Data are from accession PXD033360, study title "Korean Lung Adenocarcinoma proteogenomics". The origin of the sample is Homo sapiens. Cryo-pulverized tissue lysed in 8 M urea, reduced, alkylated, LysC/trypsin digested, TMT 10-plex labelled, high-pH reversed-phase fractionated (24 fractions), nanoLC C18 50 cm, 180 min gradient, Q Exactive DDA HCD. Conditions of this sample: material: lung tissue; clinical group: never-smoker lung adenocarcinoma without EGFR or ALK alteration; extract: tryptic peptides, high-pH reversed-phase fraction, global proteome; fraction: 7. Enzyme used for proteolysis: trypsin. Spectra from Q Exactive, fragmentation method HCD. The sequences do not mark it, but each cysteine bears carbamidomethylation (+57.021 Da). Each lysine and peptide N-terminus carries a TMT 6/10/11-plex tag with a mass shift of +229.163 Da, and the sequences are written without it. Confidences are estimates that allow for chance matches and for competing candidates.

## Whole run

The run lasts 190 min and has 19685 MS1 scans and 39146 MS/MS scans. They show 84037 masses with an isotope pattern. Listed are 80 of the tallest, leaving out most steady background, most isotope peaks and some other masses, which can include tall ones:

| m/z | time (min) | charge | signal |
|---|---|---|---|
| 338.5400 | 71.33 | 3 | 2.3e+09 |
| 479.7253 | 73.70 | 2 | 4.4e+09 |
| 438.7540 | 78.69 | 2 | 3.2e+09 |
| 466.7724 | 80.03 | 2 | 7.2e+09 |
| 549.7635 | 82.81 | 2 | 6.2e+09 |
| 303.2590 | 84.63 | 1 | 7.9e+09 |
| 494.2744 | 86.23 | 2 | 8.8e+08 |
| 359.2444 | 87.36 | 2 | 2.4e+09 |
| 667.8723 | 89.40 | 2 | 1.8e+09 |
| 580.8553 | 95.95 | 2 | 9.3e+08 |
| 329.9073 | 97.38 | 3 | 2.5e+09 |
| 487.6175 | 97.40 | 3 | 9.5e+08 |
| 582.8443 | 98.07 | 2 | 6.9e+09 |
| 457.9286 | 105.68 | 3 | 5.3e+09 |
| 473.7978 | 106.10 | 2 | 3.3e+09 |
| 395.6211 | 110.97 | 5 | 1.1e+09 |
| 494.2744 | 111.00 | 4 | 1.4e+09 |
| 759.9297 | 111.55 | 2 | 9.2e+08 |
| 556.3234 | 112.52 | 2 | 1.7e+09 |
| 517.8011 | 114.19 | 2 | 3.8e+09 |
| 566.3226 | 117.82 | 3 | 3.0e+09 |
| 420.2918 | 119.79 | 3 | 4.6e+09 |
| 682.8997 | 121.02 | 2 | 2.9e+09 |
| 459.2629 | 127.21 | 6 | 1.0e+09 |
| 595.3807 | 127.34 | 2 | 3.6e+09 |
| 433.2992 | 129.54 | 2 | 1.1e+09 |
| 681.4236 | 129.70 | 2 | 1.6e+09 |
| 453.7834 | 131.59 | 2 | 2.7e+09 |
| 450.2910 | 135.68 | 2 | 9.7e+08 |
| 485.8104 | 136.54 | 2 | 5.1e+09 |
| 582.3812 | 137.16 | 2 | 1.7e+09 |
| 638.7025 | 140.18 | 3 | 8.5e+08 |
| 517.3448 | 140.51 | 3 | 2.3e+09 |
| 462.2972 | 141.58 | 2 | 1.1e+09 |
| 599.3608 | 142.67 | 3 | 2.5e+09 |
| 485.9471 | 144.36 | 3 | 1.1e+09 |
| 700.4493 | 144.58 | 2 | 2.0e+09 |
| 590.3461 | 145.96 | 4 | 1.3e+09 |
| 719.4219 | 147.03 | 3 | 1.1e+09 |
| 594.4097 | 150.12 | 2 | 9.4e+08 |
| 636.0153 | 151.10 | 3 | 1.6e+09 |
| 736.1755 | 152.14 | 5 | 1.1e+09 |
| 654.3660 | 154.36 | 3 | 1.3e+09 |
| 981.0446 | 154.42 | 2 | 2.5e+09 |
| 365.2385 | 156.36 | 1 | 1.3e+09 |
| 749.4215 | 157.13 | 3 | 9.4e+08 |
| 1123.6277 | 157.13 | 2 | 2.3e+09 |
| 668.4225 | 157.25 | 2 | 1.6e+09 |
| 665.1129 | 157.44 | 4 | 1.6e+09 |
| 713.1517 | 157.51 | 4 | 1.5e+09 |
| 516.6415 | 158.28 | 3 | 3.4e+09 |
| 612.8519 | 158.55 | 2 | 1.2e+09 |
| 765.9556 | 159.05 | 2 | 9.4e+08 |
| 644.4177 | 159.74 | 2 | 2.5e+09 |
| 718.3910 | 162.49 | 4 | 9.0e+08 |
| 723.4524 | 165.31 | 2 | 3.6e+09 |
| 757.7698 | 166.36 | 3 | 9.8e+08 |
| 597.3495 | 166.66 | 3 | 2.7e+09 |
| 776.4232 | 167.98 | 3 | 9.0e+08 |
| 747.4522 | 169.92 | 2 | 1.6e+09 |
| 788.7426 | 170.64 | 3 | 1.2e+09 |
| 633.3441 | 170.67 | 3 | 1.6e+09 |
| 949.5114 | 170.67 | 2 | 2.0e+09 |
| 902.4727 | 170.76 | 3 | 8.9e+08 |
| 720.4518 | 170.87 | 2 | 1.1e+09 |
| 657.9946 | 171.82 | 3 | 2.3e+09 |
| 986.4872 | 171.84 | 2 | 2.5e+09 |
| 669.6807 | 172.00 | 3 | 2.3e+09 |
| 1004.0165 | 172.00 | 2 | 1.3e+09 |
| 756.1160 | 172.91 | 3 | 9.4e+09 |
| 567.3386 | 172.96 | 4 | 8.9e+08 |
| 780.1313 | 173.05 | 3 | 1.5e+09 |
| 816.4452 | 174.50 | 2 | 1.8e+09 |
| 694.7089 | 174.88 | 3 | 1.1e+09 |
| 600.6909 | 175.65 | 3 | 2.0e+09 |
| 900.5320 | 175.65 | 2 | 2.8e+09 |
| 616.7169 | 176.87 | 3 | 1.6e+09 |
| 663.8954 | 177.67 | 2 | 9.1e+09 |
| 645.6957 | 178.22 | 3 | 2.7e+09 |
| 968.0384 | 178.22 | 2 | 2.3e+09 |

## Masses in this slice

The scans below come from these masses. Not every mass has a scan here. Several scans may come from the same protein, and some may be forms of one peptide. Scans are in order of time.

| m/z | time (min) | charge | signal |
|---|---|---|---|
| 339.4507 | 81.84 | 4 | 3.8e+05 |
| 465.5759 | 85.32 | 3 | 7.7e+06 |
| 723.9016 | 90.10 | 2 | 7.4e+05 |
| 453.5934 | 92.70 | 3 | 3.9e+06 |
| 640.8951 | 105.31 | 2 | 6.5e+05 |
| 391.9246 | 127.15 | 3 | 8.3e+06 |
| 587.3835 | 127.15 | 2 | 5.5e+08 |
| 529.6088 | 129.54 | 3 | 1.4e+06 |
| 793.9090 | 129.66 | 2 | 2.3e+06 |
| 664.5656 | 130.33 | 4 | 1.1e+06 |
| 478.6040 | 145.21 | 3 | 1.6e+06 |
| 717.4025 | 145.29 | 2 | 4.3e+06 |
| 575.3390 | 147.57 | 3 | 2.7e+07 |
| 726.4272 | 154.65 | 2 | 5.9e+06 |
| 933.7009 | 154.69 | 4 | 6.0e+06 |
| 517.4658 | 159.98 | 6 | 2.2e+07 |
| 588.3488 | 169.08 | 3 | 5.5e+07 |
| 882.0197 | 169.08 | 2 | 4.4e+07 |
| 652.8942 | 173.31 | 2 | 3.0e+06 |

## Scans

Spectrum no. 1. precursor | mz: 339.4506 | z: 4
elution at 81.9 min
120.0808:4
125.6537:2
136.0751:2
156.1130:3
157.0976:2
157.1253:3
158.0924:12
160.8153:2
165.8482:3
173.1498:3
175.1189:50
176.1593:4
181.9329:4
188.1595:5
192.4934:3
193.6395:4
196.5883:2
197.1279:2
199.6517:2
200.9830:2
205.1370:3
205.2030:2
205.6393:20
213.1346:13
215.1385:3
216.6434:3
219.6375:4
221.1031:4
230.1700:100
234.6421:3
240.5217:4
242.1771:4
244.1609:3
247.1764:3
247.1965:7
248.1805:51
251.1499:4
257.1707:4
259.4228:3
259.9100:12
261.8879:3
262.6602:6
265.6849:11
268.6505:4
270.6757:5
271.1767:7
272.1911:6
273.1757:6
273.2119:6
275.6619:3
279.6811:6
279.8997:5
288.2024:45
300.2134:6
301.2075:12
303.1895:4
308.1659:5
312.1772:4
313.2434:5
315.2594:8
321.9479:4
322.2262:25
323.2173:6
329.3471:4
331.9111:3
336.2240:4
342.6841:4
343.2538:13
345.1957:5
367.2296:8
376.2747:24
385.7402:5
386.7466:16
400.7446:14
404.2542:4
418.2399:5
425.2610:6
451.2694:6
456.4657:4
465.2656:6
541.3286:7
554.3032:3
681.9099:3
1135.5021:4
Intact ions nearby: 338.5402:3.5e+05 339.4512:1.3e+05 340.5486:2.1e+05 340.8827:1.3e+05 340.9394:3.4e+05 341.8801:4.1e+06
Potential peptides:
1) RATLEEHLR isolated at M+1 (99%)
Ion assignments: 175.12 -> y(1)+, 288.20 -> y(2)+, 425.26 -> y(3)+, 213.13 -> y(3)++, 554.30 -> y(4)+, 193.64 -> b(1)++, 279.68 -> b(3)++, 336.22 -> b(4)++, 400.74 -> b(5)++, 465.27 -> b(6)++, 158.09 -> y(1)-NH3+, 271.18 -> y(2)-NH3+, 268.65 -> y(4)-H2O++, 541.33 -> b(3)-NH3+, 270.68 -> b(3)-H2O++, 230.17 -> cleaved tag

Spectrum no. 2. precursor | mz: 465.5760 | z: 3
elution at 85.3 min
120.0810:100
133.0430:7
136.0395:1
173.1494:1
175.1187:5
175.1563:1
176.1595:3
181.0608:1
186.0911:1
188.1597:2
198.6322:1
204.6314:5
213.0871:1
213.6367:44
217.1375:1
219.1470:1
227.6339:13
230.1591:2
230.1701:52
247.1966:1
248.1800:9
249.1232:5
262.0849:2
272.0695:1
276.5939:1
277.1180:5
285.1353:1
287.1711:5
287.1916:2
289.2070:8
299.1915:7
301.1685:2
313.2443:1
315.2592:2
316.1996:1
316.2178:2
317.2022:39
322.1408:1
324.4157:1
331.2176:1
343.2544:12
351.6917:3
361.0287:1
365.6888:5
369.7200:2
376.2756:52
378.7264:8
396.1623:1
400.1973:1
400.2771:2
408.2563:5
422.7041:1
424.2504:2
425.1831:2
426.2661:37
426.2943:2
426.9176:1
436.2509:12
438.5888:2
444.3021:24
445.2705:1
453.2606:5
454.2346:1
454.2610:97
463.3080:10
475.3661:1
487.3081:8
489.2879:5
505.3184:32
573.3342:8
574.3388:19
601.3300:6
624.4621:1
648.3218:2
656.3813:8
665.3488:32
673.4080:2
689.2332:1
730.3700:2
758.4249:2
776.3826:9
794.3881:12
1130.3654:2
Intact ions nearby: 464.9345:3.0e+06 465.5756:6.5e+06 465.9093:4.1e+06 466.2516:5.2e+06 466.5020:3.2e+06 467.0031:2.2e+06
Potential peptides:
1) SHFECEK (99%)
Ion assignments: 376.28 -> y(1)+, 505.32 -> y(2)+, 665.35 -> y(3)+, 794.39 -> y(4)+, 317.20 -> b(1)+, 454.26 -> b(2)+, 227.63 -> b(2)++, 601.33 -> b(3)+, 301.17 -> b(3)++, 730.37 -> b(4)+, 365.69 -> b(4)++, 487.31 -> y(2)-H2O+, 648.32 -> y(3)-NH3+, 776.38 -> y(4)-H2O+, 436.25 -> b(2)-H2O+, 289.21 -> a(1)+, 426.27 -> a(2)+, 573.33 -> a(3)+, 249.12 -> int FE-CO, 277.12 -> int FE, 285.14 -> int HF, 120.08 -> F immonium, 133.04 -> C(cam) immonium, 230.17 -> cleaved tag

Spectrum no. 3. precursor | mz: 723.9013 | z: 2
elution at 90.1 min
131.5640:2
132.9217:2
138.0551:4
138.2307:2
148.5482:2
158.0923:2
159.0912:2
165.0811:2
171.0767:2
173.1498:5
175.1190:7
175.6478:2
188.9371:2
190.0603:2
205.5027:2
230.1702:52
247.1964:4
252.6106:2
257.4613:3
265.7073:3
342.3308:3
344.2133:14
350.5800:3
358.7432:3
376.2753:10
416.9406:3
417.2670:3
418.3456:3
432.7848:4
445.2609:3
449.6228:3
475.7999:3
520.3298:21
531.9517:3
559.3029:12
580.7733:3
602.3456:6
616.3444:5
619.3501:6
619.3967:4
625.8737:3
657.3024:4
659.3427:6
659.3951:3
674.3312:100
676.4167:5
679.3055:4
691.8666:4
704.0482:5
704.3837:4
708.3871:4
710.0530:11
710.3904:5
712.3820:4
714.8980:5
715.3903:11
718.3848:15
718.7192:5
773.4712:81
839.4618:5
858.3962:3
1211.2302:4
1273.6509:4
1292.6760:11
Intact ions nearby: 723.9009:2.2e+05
Potential peptides:
1) NTNDPGVGSK (99%)
Ion assignments: 376.28 -> y(1)+, 520.33 -> y(3)+, 619.40 -> y(4)+, 676.42 -> y(5)+, 773.47 -> y(6)+, 344.21 -> b(1)+, 445.26 -> b(2)+, 559.30 -> b(3)+, 674.33 -> b(4)+, 659.40 -> y(5)-NH3+, 657.30 -> b(4)-NH3+, 417.27 -> a(2)+, 714.90 -> p-H2O++, 715.39 -> p-NH3++, 230.17 -> cleaved tag

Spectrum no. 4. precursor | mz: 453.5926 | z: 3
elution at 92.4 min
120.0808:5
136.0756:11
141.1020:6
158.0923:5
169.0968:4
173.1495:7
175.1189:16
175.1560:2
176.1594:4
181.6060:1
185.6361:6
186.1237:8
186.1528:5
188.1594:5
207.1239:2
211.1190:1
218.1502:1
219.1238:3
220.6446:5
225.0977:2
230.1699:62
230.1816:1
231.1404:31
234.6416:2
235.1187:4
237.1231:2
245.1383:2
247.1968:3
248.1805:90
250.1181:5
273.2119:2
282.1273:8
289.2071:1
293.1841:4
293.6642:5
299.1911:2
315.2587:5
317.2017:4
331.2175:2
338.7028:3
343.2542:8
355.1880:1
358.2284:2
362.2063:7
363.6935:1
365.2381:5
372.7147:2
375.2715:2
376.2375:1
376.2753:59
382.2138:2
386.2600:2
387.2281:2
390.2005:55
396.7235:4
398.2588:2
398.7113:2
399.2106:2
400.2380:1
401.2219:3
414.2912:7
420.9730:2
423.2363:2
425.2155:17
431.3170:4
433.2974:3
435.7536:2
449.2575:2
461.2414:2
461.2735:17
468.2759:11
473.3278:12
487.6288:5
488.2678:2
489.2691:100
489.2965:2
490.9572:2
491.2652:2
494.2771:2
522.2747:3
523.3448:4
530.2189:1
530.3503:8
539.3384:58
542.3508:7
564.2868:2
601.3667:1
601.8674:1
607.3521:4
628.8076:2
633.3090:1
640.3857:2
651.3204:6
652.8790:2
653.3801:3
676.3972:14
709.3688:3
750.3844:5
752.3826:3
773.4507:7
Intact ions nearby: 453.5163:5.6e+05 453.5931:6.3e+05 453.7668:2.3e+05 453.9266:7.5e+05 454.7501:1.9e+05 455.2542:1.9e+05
Potential peptides:
1) CVPPHYK (99%)
Ion assignments: 376.28 -> y(1)+, 539.34 -> y(2)+, 676.40 -> y(3)+, 338.70 -> y(3)++, 773.45 -> y(4)+, 387.23 -> y(4)++, 435.75 -> y(5)++, 390.20 -> b(1)+, 489.27 -> b(2)+, 362.21 -> a(1)+, 461.27 -> a(2)+, 207.12 -> int PH-CO, 235.12 -> int PH, 136.08 -> Y immonium, 230.17 -> cleaved tag

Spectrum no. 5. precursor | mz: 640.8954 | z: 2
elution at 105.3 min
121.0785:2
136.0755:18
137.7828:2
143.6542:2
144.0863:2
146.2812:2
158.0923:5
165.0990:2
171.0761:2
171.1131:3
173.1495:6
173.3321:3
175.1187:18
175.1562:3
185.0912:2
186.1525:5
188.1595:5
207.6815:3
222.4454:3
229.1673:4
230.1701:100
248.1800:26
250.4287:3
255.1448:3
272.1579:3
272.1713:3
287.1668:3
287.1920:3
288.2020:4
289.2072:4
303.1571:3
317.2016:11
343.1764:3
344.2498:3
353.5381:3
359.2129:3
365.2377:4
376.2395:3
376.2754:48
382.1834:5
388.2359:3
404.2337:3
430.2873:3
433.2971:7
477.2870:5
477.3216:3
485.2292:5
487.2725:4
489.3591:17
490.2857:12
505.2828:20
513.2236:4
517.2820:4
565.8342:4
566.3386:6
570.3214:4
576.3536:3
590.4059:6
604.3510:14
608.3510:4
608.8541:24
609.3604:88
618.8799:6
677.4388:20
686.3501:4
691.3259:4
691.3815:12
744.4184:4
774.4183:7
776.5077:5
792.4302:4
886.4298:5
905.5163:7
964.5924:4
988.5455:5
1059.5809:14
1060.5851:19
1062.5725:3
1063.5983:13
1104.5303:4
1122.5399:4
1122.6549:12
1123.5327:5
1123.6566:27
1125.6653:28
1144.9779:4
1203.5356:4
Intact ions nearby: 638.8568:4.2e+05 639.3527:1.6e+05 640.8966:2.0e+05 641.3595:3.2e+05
Potential peptides:
1) SSTVSTLK (99%)
Ion assignments: 376.28 -> y(1)+, 489.36 -> y(2)+, 590.41 -> y(3)+, 677.44 -> y(4)+, 776.51 -> y(5)+, 964.59 -> y(7)+, 317.20 -> b(1)+, 404.23 -> b(2)+, 505.28 -> b(3)+, 604.35 -> b(4)+, 691.38 -> b(5)+, 792.43 -> b(6)+, 905.52 -> b(7)+, 487.27 -> b(3)-H2O+, 774.42 -> b(6)-H2O+, 289.21 -> a(1)+, 376.24 -> a(2)+, 477.29 -> a(3)+, 576.35 -> a(4)+, 230.17 -> cleaved tag

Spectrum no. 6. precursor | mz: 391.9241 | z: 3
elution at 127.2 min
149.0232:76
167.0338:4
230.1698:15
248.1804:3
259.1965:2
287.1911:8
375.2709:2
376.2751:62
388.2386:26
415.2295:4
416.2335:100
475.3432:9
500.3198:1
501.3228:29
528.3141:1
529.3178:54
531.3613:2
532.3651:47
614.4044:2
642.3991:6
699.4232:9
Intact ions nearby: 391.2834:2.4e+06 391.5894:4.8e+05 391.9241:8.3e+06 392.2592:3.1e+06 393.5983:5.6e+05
Potential peptides:
1) GEIIGVK (99%)
Ion assignments: 376.28 -> y(1)+, 475.34 -> y(2)+, 532.37 -> y(3)+, 287.19 -> b(1)+, 416.23 -> b(2)+, 529.32 -> b(3)+, 642.40 -> b(4)+, 699.42 -> b(5)+, 259.20 -> a(1)+, 388.24 -> a(2)+, 501.32 -> a(3)+, 614.40 -> a(4)+, 230.17 -> cleaved tag

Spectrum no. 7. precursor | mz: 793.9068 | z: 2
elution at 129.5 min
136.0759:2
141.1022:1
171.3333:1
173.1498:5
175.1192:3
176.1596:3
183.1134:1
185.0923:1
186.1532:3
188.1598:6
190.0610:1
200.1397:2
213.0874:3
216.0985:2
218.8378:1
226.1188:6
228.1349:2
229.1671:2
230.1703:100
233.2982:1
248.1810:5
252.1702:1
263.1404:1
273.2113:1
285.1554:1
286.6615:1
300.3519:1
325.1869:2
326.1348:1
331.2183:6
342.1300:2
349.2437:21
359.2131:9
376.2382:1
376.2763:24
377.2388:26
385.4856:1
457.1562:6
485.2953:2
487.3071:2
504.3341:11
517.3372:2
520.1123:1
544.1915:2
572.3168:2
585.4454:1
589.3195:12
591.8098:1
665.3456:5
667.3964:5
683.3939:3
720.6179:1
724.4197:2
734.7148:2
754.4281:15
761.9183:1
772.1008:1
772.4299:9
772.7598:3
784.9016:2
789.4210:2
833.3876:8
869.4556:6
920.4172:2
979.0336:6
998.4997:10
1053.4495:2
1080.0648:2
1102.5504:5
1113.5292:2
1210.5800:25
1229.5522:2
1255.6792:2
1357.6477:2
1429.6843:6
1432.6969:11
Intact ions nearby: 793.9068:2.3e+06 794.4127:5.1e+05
Potential peptides:
1) FPDEDSYQK (99%)
Ion assignments: 376.28 -> y(1)+, 504.33 -> y(2)+, 667.40 -> y(3)+, 754.43 -> y(4)+, 869.46 -> y(5)+, 998.50 -> y(6)+, 1113.53 -> y(7)+, 1210.58 -> y(8)+, 377.24 -> b(1)+, 589.32 -> b(3)+, 833.39 -> b(5)+, 920.42 -> b(6)+, 487.31 -> y(2)-NH3+, 349.24 -> a(1)+, 784.90 -> p-H2O++, 342.13 -> int PDE, 457.16 -> int PDED, 544.19 -> int PDEDS, 136.08 -> Y immonium, 230.17 -> cleaved tag

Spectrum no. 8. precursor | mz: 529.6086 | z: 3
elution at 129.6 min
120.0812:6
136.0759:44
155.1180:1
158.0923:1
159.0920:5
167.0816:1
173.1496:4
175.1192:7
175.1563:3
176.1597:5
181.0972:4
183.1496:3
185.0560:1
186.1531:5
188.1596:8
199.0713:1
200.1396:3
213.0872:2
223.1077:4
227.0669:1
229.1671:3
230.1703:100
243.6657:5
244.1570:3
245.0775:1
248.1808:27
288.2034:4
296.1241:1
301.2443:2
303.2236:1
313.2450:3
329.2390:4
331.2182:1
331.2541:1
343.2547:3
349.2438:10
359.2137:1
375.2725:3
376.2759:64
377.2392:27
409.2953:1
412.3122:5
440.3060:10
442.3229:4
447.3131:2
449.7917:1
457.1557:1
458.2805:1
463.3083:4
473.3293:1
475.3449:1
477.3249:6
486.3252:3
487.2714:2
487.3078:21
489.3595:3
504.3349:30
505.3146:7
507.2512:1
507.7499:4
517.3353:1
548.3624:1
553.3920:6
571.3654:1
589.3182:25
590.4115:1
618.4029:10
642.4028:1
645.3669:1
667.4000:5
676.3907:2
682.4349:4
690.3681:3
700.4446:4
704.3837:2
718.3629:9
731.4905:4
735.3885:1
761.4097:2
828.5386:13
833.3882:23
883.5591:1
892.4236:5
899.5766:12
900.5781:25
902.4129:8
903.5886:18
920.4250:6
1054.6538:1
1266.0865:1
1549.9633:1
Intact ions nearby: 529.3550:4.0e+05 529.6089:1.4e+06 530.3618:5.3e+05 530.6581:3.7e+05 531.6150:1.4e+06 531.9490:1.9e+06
Same neutral mass as scan 7, in a different charge state and at about the same time. Shared peaks include that scan's b(1)+, b(3)+, b(5)+, b(6)+, y(1)+, y(2)+ and y(3)+.
Potential peptides:
1) FPDEDSYQK (99%)
Ion assignments: 376.28 -> y(1)+, 504.33 -> y(2)+, 667.40 -> y(3)+, 377.24 -> b(1)+, 589.32 -> b(3)+, 718.36 -> b(4)+, 833.39 -> b(5)+, 920.43 -> b(6)+, 486.33 -> y(2)-H2O+, 487.31 -> y(2)-NH3+, 244.16 -> y(2)-NH3++, 902.41 -> b(6)-H2O+, 349.24 -> a(1)+, 690.37 -> a(4)+, 892.42 -> a(6)+, 213.09 -> int PD, 227.07 -> int DE-H2O, 245.08 -> int DE, 457.16 -> int PDED, 120.08 -> F immonium, 136.08 -> Y immonium, 230.17 -> cleaved tag

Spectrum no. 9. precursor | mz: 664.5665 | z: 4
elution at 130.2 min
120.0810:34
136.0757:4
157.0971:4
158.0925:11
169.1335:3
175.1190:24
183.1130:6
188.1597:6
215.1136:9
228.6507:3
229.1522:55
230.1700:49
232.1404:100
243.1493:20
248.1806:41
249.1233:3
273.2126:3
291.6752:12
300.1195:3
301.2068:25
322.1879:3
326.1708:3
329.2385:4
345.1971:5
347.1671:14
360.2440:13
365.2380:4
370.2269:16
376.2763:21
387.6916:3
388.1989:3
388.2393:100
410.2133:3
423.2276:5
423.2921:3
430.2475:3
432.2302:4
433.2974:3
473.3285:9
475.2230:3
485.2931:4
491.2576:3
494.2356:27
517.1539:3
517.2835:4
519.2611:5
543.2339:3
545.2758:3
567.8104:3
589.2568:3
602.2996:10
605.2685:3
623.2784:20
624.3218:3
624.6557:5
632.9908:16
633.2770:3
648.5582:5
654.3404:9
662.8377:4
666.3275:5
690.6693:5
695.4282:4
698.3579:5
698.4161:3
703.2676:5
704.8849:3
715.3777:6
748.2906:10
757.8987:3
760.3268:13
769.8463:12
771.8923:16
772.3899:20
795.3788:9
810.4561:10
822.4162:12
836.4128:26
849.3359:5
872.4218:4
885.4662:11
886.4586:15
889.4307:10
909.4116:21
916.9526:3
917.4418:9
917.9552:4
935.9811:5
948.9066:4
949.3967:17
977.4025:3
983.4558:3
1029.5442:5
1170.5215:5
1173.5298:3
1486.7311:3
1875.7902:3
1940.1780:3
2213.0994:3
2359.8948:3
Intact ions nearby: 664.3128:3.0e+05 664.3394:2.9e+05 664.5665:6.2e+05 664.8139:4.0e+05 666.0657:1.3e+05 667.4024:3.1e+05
Potential peptides:
1) ASPPLDQDDRAFEVM[+15.9949]DEFDGR (90%)
Ion assignments: 175.12 -> y(1)+, 232.14 -> y(2)+, 347.17 -> y(3)+, 494.24 -> y(4)+, 623.28 -> y(5)+, 301.21 -> b(1)+, 388.24 -> b(2)+, 485.29 -> b(3)+, 695.43 -> b(5)+, 810.46 -> b(6)+, 662.84 -> b(10)++, 698.36 -> b(11)++, 771.89 -> b(12)++, 836.41 -> b(13)++, 158.09 -> y(1)-NH3+, 215.11 -> y(2)-NH3+, 605.27 -> y(5)-H2O+, 370.23 -> b(2)-H2O+, 273.21 -> a(1)+, 360.24 -> a(2)+, 648.56 -> p-CH4SO++++, 326.17 -> int PLD, 120.08 -> F immonium, 230.17 -> cleaved tag, 772.39 -> b(12)++ iso1

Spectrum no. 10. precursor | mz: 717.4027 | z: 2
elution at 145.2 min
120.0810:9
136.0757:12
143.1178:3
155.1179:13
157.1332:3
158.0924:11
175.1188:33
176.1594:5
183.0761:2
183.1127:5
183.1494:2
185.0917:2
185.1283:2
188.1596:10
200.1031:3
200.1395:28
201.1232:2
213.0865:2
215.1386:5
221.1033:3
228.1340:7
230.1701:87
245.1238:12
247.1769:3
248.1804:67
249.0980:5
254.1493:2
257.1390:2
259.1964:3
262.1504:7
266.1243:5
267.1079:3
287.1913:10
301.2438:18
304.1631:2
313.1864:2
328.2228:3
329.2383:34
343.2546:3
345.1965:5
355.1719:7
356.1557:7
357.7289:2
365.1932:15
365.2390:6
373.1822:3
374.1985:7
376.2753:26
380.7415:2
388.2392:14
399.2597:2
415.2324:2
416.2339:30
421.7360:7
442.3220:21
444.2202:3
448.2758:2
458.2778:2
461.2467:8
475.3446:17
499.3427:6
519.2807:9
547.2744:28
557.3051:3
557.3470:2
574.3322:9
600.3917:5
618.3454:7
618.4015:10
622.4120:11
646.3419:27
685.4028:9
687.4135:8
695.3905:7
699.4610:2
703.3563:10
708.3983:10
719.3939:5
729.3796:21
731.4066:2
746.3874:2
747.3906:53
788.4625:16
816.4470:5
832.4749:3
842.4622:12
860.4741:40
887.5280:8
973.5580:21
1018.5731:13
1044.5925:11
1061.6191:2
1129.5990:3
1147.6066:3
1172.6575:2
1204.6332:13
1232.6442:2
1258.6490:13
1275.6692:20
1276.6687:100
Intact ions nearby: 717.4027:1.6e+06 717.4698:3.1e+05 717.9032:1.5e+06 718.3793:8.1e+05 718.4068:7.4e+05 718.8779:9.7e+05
Potential peptides:
1) GEMVTILAQSR (99%)
Ion assignments: 175.12 -> y(1)+, 262.15 -> y(2)+, 461.25 -> y(4)+, 574.33 -> y(5)+, 687.41 -> y(6)+, 788.46 -> y(7)+, 887.53 -> y(8)+, 1018.57 -> y(9)+, 1147.61 -> y(10)+, 287.19 -> b(1)+, 416.23 -> b(2)+, 547.27 -> b(3)+, 646.34 -> b(4)+, 747.39 -> b(5)+, 860.47 -> b(6)+, 973.56 -> b(7)+, 1044.59 -> b(8)+, 1172.66 -> b(9)+, 158.09 -> y(1)-NH3+, 245.12 -> y(2)-NH3+, 373.18 -> y(3)-NH3+, 444.22 -> y(4)-NH3+, 557.31 -> y(5)-NH3+, 1129.60 -> y(10)-H2O+, 729.38 -> b(5)-H2O+, 842.46 -> b(6)-H2O+, 259.20 -> a(1)+, 388.24 -> a(2)+, 519.28 -> a(3)+, 618.35 -> a(4)+, 719.39 -> a(5)+, 832.47 -> a(6)+, 708.40 -> p-H2O++, 313.19 -> int LAQ, 328.22 -> int TIL, 399.26 -> int TILA, 230.17 -> cleaved tag

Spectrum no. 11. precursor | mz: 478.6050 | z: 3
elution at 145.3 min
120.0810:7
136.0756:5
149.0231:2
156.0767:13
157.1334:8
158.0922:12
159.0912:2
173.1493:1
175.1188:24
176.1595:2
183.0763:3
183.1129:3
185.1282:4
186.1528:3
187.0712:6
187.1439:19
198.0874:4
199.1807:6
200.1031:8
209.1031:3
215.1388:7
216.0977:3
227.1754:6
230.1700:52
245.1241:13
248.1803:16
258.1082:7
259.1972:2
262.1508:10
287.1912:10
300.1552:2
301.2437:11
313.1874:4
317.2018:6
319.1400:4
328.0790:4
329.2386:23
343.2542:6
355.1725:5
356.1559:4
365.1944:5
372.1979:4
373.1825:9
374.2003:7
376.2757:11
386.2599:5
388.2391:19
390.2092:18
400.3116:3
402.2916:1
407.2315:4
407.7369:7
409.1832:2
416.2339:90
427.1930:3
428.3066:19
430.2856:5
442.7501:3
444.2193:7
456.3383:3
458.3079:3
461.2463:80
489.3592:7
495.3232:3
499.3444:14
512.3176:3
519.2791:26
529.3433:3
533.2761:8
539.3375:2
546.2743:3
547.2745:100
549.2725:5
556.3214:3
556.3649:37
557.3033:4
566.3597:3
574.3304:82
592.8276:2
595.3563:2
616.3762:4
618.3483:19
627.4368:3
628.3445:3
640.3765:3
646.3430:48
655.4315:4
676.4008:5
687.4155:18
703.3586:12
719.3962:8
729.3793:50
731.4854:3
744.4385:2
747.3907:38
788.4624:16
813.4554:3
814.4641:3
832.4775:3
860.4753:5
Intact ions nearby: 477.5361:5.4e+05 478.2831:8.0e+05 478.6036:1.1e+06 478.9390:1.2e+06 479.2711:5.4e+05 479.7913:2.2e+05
The same neutral mass as scan 10, in a different charge state and at about the same time. Shared peaks include that scan's b(5)+, b(6)+, y(1)+, y(2)+, y(4)+, y(5)+, y(6)+ and y(7)+.
Potential peptides:
1) GEMVTILAQSR (99%)
Ion assignments: 175.12 -> y(1)+, 262.15 -> y(2)+, 390.21 -> y(3)+, 461.25 -> y(4)+, 574.33 -> y(5)+, 687.42 -> y(6)+, 788.46 -> y(7)+, 287.19 -> b(1)+, 416.23 -> b(2)+, 547.27 -> b(3)+, 646.34 -> b(4)+, 747.39 -> b(5)+, 860.48 -> b(6)+, 158.09 -> y(1)-NH3+, 245.12 -> y(2)-NH3+, 372.20 -> y(3)-H2O+, 373.18 -> y(3)-NH3+, 444.22 -> y(4)-NH3+, 556.32 -> y(5)-H2O+, 557.30 -> y(5)-NH3+, 729.38 -> b(5)-H2O+, 259.20 -> a(1)+, 388.24 -> a(2)+, 519.28 -> a(3)+, 618.35 -> a(4)+, 719.40 -> a(5)+, 832.48 -> a(6)+, 157.13 -> int LA-CO, 185.13 -> int LA, 187.14 -> int TI-CO, 198.09 -> int QS-H2O, 199.18 -> int IL-CO, 200.10 -> int AQ, 215.14 -> int TI, 216.10 -> int QS, 227.18 -> int IL, 313.19 -> int LAQ, 230.17 -> cleaved tag

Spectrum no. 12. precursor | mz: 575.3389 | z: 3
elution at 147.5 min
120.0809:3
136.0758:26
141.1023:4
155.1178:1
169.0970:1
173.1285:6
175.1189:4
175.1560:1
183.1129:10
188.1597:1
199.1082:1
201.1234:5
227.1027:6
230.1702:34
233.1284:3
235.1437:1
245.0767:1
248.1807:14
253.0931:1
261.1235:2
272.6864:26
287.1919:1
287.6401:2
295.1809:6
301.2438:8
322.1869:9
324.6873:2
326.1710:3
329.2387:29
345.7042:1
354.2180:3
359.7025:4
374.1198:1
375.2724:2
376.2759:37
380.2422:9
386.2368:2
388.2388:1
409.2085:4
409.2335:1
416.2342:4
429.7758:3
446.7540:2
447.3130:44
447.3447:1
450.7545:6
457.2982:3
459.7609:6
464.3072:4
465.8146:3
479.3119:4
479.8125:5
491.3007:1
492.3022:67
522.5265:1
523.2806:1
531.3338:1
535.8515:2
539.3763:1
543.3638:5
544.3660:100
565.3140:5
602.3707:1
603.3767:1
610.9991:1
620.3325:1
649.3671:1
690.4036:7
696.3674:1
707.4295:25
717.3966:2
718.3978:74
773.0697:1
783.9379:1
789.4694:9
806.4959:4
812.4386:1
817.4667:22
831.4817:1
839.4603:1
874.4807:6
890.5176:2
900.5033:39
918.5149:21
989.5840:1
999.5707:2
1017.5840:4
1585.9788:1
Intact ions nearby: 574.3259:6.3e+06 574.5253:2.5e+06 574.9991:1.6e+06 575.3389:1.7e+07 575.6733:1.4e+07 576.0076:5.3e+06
Potential peptides: unknown

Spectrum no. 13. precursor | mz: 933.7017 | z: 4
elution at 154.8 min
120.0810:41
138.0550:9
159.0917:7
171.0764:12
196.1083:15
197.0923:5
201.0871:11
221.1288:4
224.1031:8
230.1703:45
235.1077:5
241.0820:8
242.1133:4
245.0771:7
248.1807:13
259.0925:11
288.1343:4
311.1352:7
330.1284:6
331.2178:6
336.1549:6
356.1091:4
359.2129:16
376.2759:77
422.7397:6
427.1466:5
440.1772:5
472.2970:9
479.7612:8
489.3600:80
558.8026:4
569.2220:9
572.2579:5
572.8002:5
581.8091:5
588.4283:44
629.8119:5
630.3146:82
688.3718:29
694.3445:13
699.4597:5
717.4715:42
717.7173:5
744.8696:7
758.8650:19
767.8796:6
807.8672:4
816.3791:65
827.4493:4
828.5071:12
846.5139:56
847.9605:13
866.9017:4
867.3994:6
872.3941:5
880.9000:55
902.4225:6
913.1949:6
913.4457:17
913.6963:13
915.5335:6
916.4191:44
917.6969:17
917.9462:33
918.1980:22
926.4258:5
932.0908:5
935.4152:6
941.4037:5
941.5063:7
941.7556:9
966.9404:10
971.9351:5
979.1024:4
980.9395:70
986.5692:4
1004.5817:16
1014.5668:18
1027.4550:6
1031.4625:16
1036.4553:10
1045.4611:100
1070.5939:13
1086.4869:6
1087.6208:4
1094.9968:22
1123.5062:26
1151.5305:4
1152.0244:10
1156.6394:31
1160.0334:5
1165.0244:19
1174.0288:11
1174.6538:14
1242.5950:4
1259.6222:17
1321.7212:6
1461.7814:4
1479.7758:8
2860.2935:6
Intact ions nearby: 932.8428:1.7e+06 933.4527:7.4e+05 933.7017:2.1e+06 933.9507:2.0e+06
Potential peptides:
1) ELTDRNWDQEDEAEEVGTFSM[+15.9949]ASEEVLK (90%)
Ion assignments: 376.28 -> y(1)+, 489.36 -> y(2)+, 588.43 -> y(3)+, 717.47 -> y(4)+, 846.51 -> y(5)+, 1004.58 -> y(7)+, 359.21 -> b(1)+, 472.30 -> b(2)+, 688.37 -> b(4)+, 422.74 -> b(5)++, 479.76 -> b(6)++, 572.80 -> b(7)++, 1259.62 -> b(8)+, 630.31 -> b(8)++, 694.34 -> b(9)++, 758.87 -> b(10)++, 816.38 -> b(11)++, 880.90 -> b(12)++, 916.42 -> b(13)++, 980.94 -> b(14)++, 1045.46 -> b(15)++, 1095.00 -> b(16)++, 1123.51 -> b(17)++, 1174.03 -> b(18)++, 699.46 -> y(4)-H2O+, 828.51 -> y(5)-H2O+, 915.53 -> y(6)-H2O+, 986.57 -> y(7)-H2O+, 1087.62 -> y(8)-CH4SO+, 1174.65 -> y(9)-CH4SO+, 1321.72 -> y(10)-CH4SO+, 827.45 -> b(5)-NH3+, 1242.60 -> b(8)-NH3+, 807.87 -> b(11)-NH3++, 872.39 -> b(12)-NH3++, 971.94 -> b(14)-H2O++, 1036.46 -> b(15)-H2O++, 1086.49 -> b(16)-NH3++, 1165.02 -> b(18)-H2O++, 331.22 -> a(1)+, 917.70 -> p-CH4SO++++, 201.09 -> int EA, 235.11 -> int FS, 241.08 -> int EE-H2O, 245.08 -> int ED, 259.09 -> int EE, 330.13 -> int EAE, 336.15 -> int TFS, 572.26 -> int DRNW, 120.08 -> F immonium, 159.09 -> W immonium, 230.17 -> cleaved tag, 917.95 -> p-CH4SO++++ iso1, 918.20 -> p-CH4SO++++ iso2

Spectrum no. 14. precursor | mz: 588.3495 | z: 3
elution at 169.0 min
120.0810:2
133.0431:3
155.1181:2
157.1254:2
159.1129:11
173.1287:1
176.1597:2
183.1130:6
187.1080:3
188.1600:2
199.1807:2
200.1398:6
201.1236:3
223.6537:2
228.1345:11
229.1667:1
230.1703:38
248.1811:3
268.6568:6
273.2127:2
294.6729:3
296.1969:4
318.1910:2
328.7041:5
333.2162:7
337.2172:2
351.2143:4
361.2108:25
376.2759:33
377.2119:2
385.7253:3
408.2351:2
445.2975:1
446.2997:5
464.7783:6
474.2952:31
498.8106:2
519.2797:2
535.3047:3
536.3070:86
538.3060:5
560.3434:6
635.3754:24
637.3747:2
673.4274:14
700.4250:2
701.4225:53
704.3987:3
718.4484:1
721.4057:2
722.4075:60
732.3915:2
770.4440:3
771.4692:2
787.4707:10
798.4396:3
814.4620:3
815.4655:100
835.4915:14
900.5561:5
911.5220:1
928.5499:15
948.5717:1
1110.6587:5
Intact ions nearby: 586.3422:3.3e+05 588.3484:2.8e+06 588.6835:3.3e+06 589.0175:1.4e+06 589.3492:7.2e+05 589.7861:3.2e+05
Potential peptides:
1) MININILSVCK (99%)
Ion assignments: 376.28 -> y(1)+, 536.31 -> y(2)+, 268.66 -> y(2)++, 635.38 -> y(3)+, 318.19 -> y(3)++, 722.41 -> y(4)+, 835.49 -> y(5)+, 948.57 -> y(6)+, 361.21 -> b(1)+, 474.30 -> b(2)+, 701.42 -> b(4)+, 815.47 -> b(5)+, 928.55 -> b(6)+, 519.28 -> y(2)-NH3+, 704.40 -> y(4)-H2O+, 798.44 -> b(5)-NH3+, 911.52 -> b(6)-NH3+, 1110.66 -> b(8)-H2O+, 333.22 -> a(1)+, 446.30 -> a(2)+, 560.34 -> a(3)+, 673.43 -> a(4)+, 787.47 -> a(5)+, 900.56 -> a(6)+, 159.11 -> int SV-CO, 173.13 -> int LS-CO, 183.11 -> int LS-H2O, 187.11 -> int SV, 200.14 -> int IN-CO, 201.12 -> int LS, 228.13 -> int IN, 133.04 -> C(cam) immonium, 230.17 -> cleaved tag

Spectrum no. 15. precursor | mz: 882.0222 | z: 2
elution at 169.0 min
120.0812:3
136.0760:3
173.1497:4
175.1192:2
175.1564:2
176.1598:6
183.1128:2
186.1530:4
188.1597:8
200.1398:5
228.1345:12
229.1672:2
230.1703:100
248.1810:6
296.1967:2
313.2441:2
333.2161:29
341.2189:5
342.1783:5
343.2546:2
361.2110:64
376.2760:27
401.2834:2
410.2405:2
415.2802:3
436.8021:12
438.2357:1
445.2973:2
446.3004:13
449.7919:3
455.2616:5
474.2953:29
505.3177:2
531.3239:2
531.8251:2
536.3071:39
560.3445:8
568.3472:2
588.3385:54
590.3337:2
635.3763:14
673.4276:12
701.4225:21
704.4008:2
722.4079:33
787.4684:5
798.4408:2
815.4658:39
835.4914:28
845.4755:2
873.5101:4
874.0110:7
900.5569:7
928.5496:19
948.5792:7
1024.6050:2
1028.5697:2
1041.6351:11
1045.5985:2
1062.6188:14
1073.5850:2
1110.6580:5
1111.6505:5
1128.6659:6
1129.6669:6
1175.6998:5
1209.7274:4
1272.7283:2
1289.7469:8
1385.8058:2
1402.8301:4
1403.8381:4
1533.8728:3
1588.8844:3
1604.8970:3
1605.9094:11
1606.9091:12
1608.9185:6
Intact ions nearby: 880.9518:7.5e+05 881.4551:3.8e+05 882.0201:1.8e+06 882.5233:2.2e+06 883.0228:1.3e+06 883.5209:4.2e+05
The same neutral mass as scan 14, in a different charge state and at about the same time. Recurring here: scan 14's b(5)+, b(6)+, y(1)+, y(2)+, y(3)+, y(4)+, y(5)+ and y(6)+.
Potential peptides:
1) MININILSVCK (99%)
Ion assignments: 376.28 -> y(1)+, 536.31 -> y(2)+, 635.38 -> y(3)+, 722.41 -> y(4)+, 835.49 -> y(5)+, 948.58 -> y(6)+, 1062.62 -> y(7)+, 1175.70 -> y(8)+, 1289.75 -> y(9)+, 1402.83 -> y(10)+, 361.21 -> b(1)+, 474.30 -> b(2)+, 588.34 -> b(3)+, 701.42 -> b(4)+, 815.47 -> b(5)+, 928.55 -> b(6)+, 1041.64 -> b(7)+, 1128.67 -> b(8)+, 704.40 -> y(4)-H2O+, 1045.60 -> y(7)-NH3+, 1272.73 -> y(9)-NH3+, 1385.81 -> y(10)-NH3+, 798.44 -> b(5)-NH3+, 1024.61 -> b(7)-NH3+, 1110.66 -> b(8)-H2O+, 1209.73 -> b(9)-H2O+, 333.22 -> a(1)+, 446.30 -> a(2)+, 560.34 -> a(3)+, 673.43 -> a(4)+, 787.47 -> a(5)+, 900.56 -> a(6)+, 873.51 -> p-NH3++, 200.14 -> int IN-CO, 228.13 -> int IN, 341.22 -> int INI, 342.18 -> int NIN, 455.26 -> int ININ, 230.17 -> cleaved tag, 874.01 -> p-NH3++ iso1, 1129.67 -> b(8)+ iso1, 1403.84 -> y(10)+ iso1

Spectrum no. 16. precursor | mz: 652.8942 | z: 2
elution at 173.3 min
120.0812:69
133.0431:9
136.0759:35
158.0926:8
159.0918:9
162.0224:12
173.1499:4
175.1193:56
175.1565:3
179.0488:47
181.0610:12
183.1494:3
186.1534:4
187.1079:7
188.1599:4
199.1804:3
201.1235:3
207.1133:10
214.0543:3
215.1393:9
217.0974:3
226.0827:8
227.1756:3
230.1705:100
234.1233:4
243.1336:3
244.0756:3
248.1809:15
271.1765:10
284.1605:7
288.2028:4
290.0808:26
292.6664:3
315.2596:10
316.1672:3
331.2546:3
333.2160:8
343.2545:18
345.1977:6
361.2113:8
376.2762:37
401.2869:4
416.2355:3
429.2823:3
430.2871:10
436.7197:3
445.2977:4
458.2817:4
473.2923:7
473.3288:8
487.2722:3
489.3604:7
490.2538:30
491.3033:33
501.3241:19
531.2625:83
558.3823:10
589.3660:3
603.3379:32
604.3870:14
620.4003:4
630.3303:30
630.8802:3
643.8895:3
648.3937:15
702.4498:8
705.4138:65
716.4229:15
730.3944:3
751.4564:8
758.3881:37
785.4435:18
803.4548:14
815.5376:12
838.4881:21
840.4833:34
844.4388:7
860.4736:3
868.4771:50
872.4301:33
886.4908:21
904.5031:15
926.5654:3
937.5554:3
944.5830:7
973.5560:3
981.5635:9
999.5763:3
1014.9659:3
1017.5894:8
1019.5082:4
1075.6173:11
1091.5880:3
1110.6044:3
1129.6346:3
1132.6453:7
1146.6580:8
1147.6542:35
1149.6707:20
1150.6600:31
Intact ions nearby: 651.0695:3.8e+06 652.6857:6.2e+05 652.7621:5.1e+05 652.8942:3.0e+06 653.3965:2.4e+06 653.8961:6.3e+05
Potential peptides:
1) MEILSTLLR (99%)
Ion assignments: 175.12 -> y(1)+, 288.20 -> y(2)+, 401.29 -> y(3)+, 589.37 -> y(5)+, 702.45 -> y(6)+, 815.54 -> y(7)+, 944.58 -> y(8)+, 361.21 -> b(1)+, 490.25 -> b(2)+, 603.34 -> b(3)+, 716.42 -> b(4)+, 803.45 -> b(5)+, 904.50 -> b(6)+, 1017.59 -> b(7)+, 158.09 -> y(1)-NH3+, 271.18 -> y(2)-NH3+, 926.57 -> y(8)-H2O+, 785.44 -> b(5)-H2O+, 886.49 -> b(6)-H2O+, 999.58 -> b(7)-H2O+, 333.22 -> a(1)+, 643.89 -> p-H2O++, 230.17 -> cleaved tag

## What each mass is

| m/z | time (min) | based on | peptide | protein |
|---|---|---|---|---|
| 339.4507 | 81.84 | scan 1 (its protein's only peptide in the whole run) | RATLEEHLR isolated at M+1 | CEP170 (rests on one peptide) |
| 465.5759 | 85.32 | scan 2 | SHFECEK | TJP2 |
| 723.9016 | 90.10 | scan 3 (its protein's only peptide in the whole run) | NTNDPGVGSK | ZBTB33 (rests on one peptide) |
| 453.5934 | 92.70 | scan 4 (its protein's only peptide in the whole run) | CVPPHYK | TIMM10 (rests on one peptide) |
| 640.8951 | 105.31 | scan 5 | SSTVSTLK | PLEKHH2 |
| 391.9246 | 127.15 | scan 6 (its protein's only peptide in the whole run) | GEIIGVK | PPA1 (rests on one peptide) |
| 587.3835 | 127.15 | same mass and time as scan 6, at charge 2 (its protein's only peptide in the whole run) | GEIIGVK | PPA1 (rests on one peptide) |
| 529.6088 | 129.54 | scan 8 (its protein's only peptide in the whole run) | FPDEDSYQK | PACS1 (rests on one peptide) |
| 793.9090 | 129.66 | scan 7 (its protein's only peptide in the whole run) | FPDEDSYQK | PACS1 (rests on one peptide) |
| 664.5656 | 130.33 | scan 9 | ASPPLDQDDRAFEVM[+15.9949]DEFDGR | TJP2 |
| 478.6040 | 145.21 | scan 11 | GEMVTILAQSR | TJP2 |
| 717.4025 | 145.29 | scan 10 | GEMVTILAQSR | TJP2 |
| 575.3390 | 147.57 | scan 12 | not assigned | - |
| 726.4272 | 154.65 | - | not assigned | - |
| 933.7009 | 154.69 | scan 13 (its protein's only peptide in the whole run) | ELTDRNWDQEDEAEEVGTFSM[+15.9949]ASEEVLK | NUP50 (rests on one peptide) |
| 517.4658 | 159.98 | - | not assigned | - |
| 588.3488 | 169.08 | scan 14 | MININILSVCK | HSD17B12 |
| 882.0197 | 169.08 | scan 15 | MININILSVCK | HSD17B12 |
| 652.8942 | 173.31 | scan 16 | MEILSTLLR | PLEKHH2 |

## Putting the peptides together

- Scans 2, 9, 10 and 11: 3 peptides of Tight junction protein 2 (TJP2, Q9UDY2). These scans cover residues 129-149, 581-591 and 611-617 of its 1190 residues.
- Scans 5 and 16: 2 peptides of Pleckstrin homology domain-containing family H member 2 (PLEKHH2, Q8IVE3). These scans cover residues 174-181 and 1104-1112 of its 1493 residues.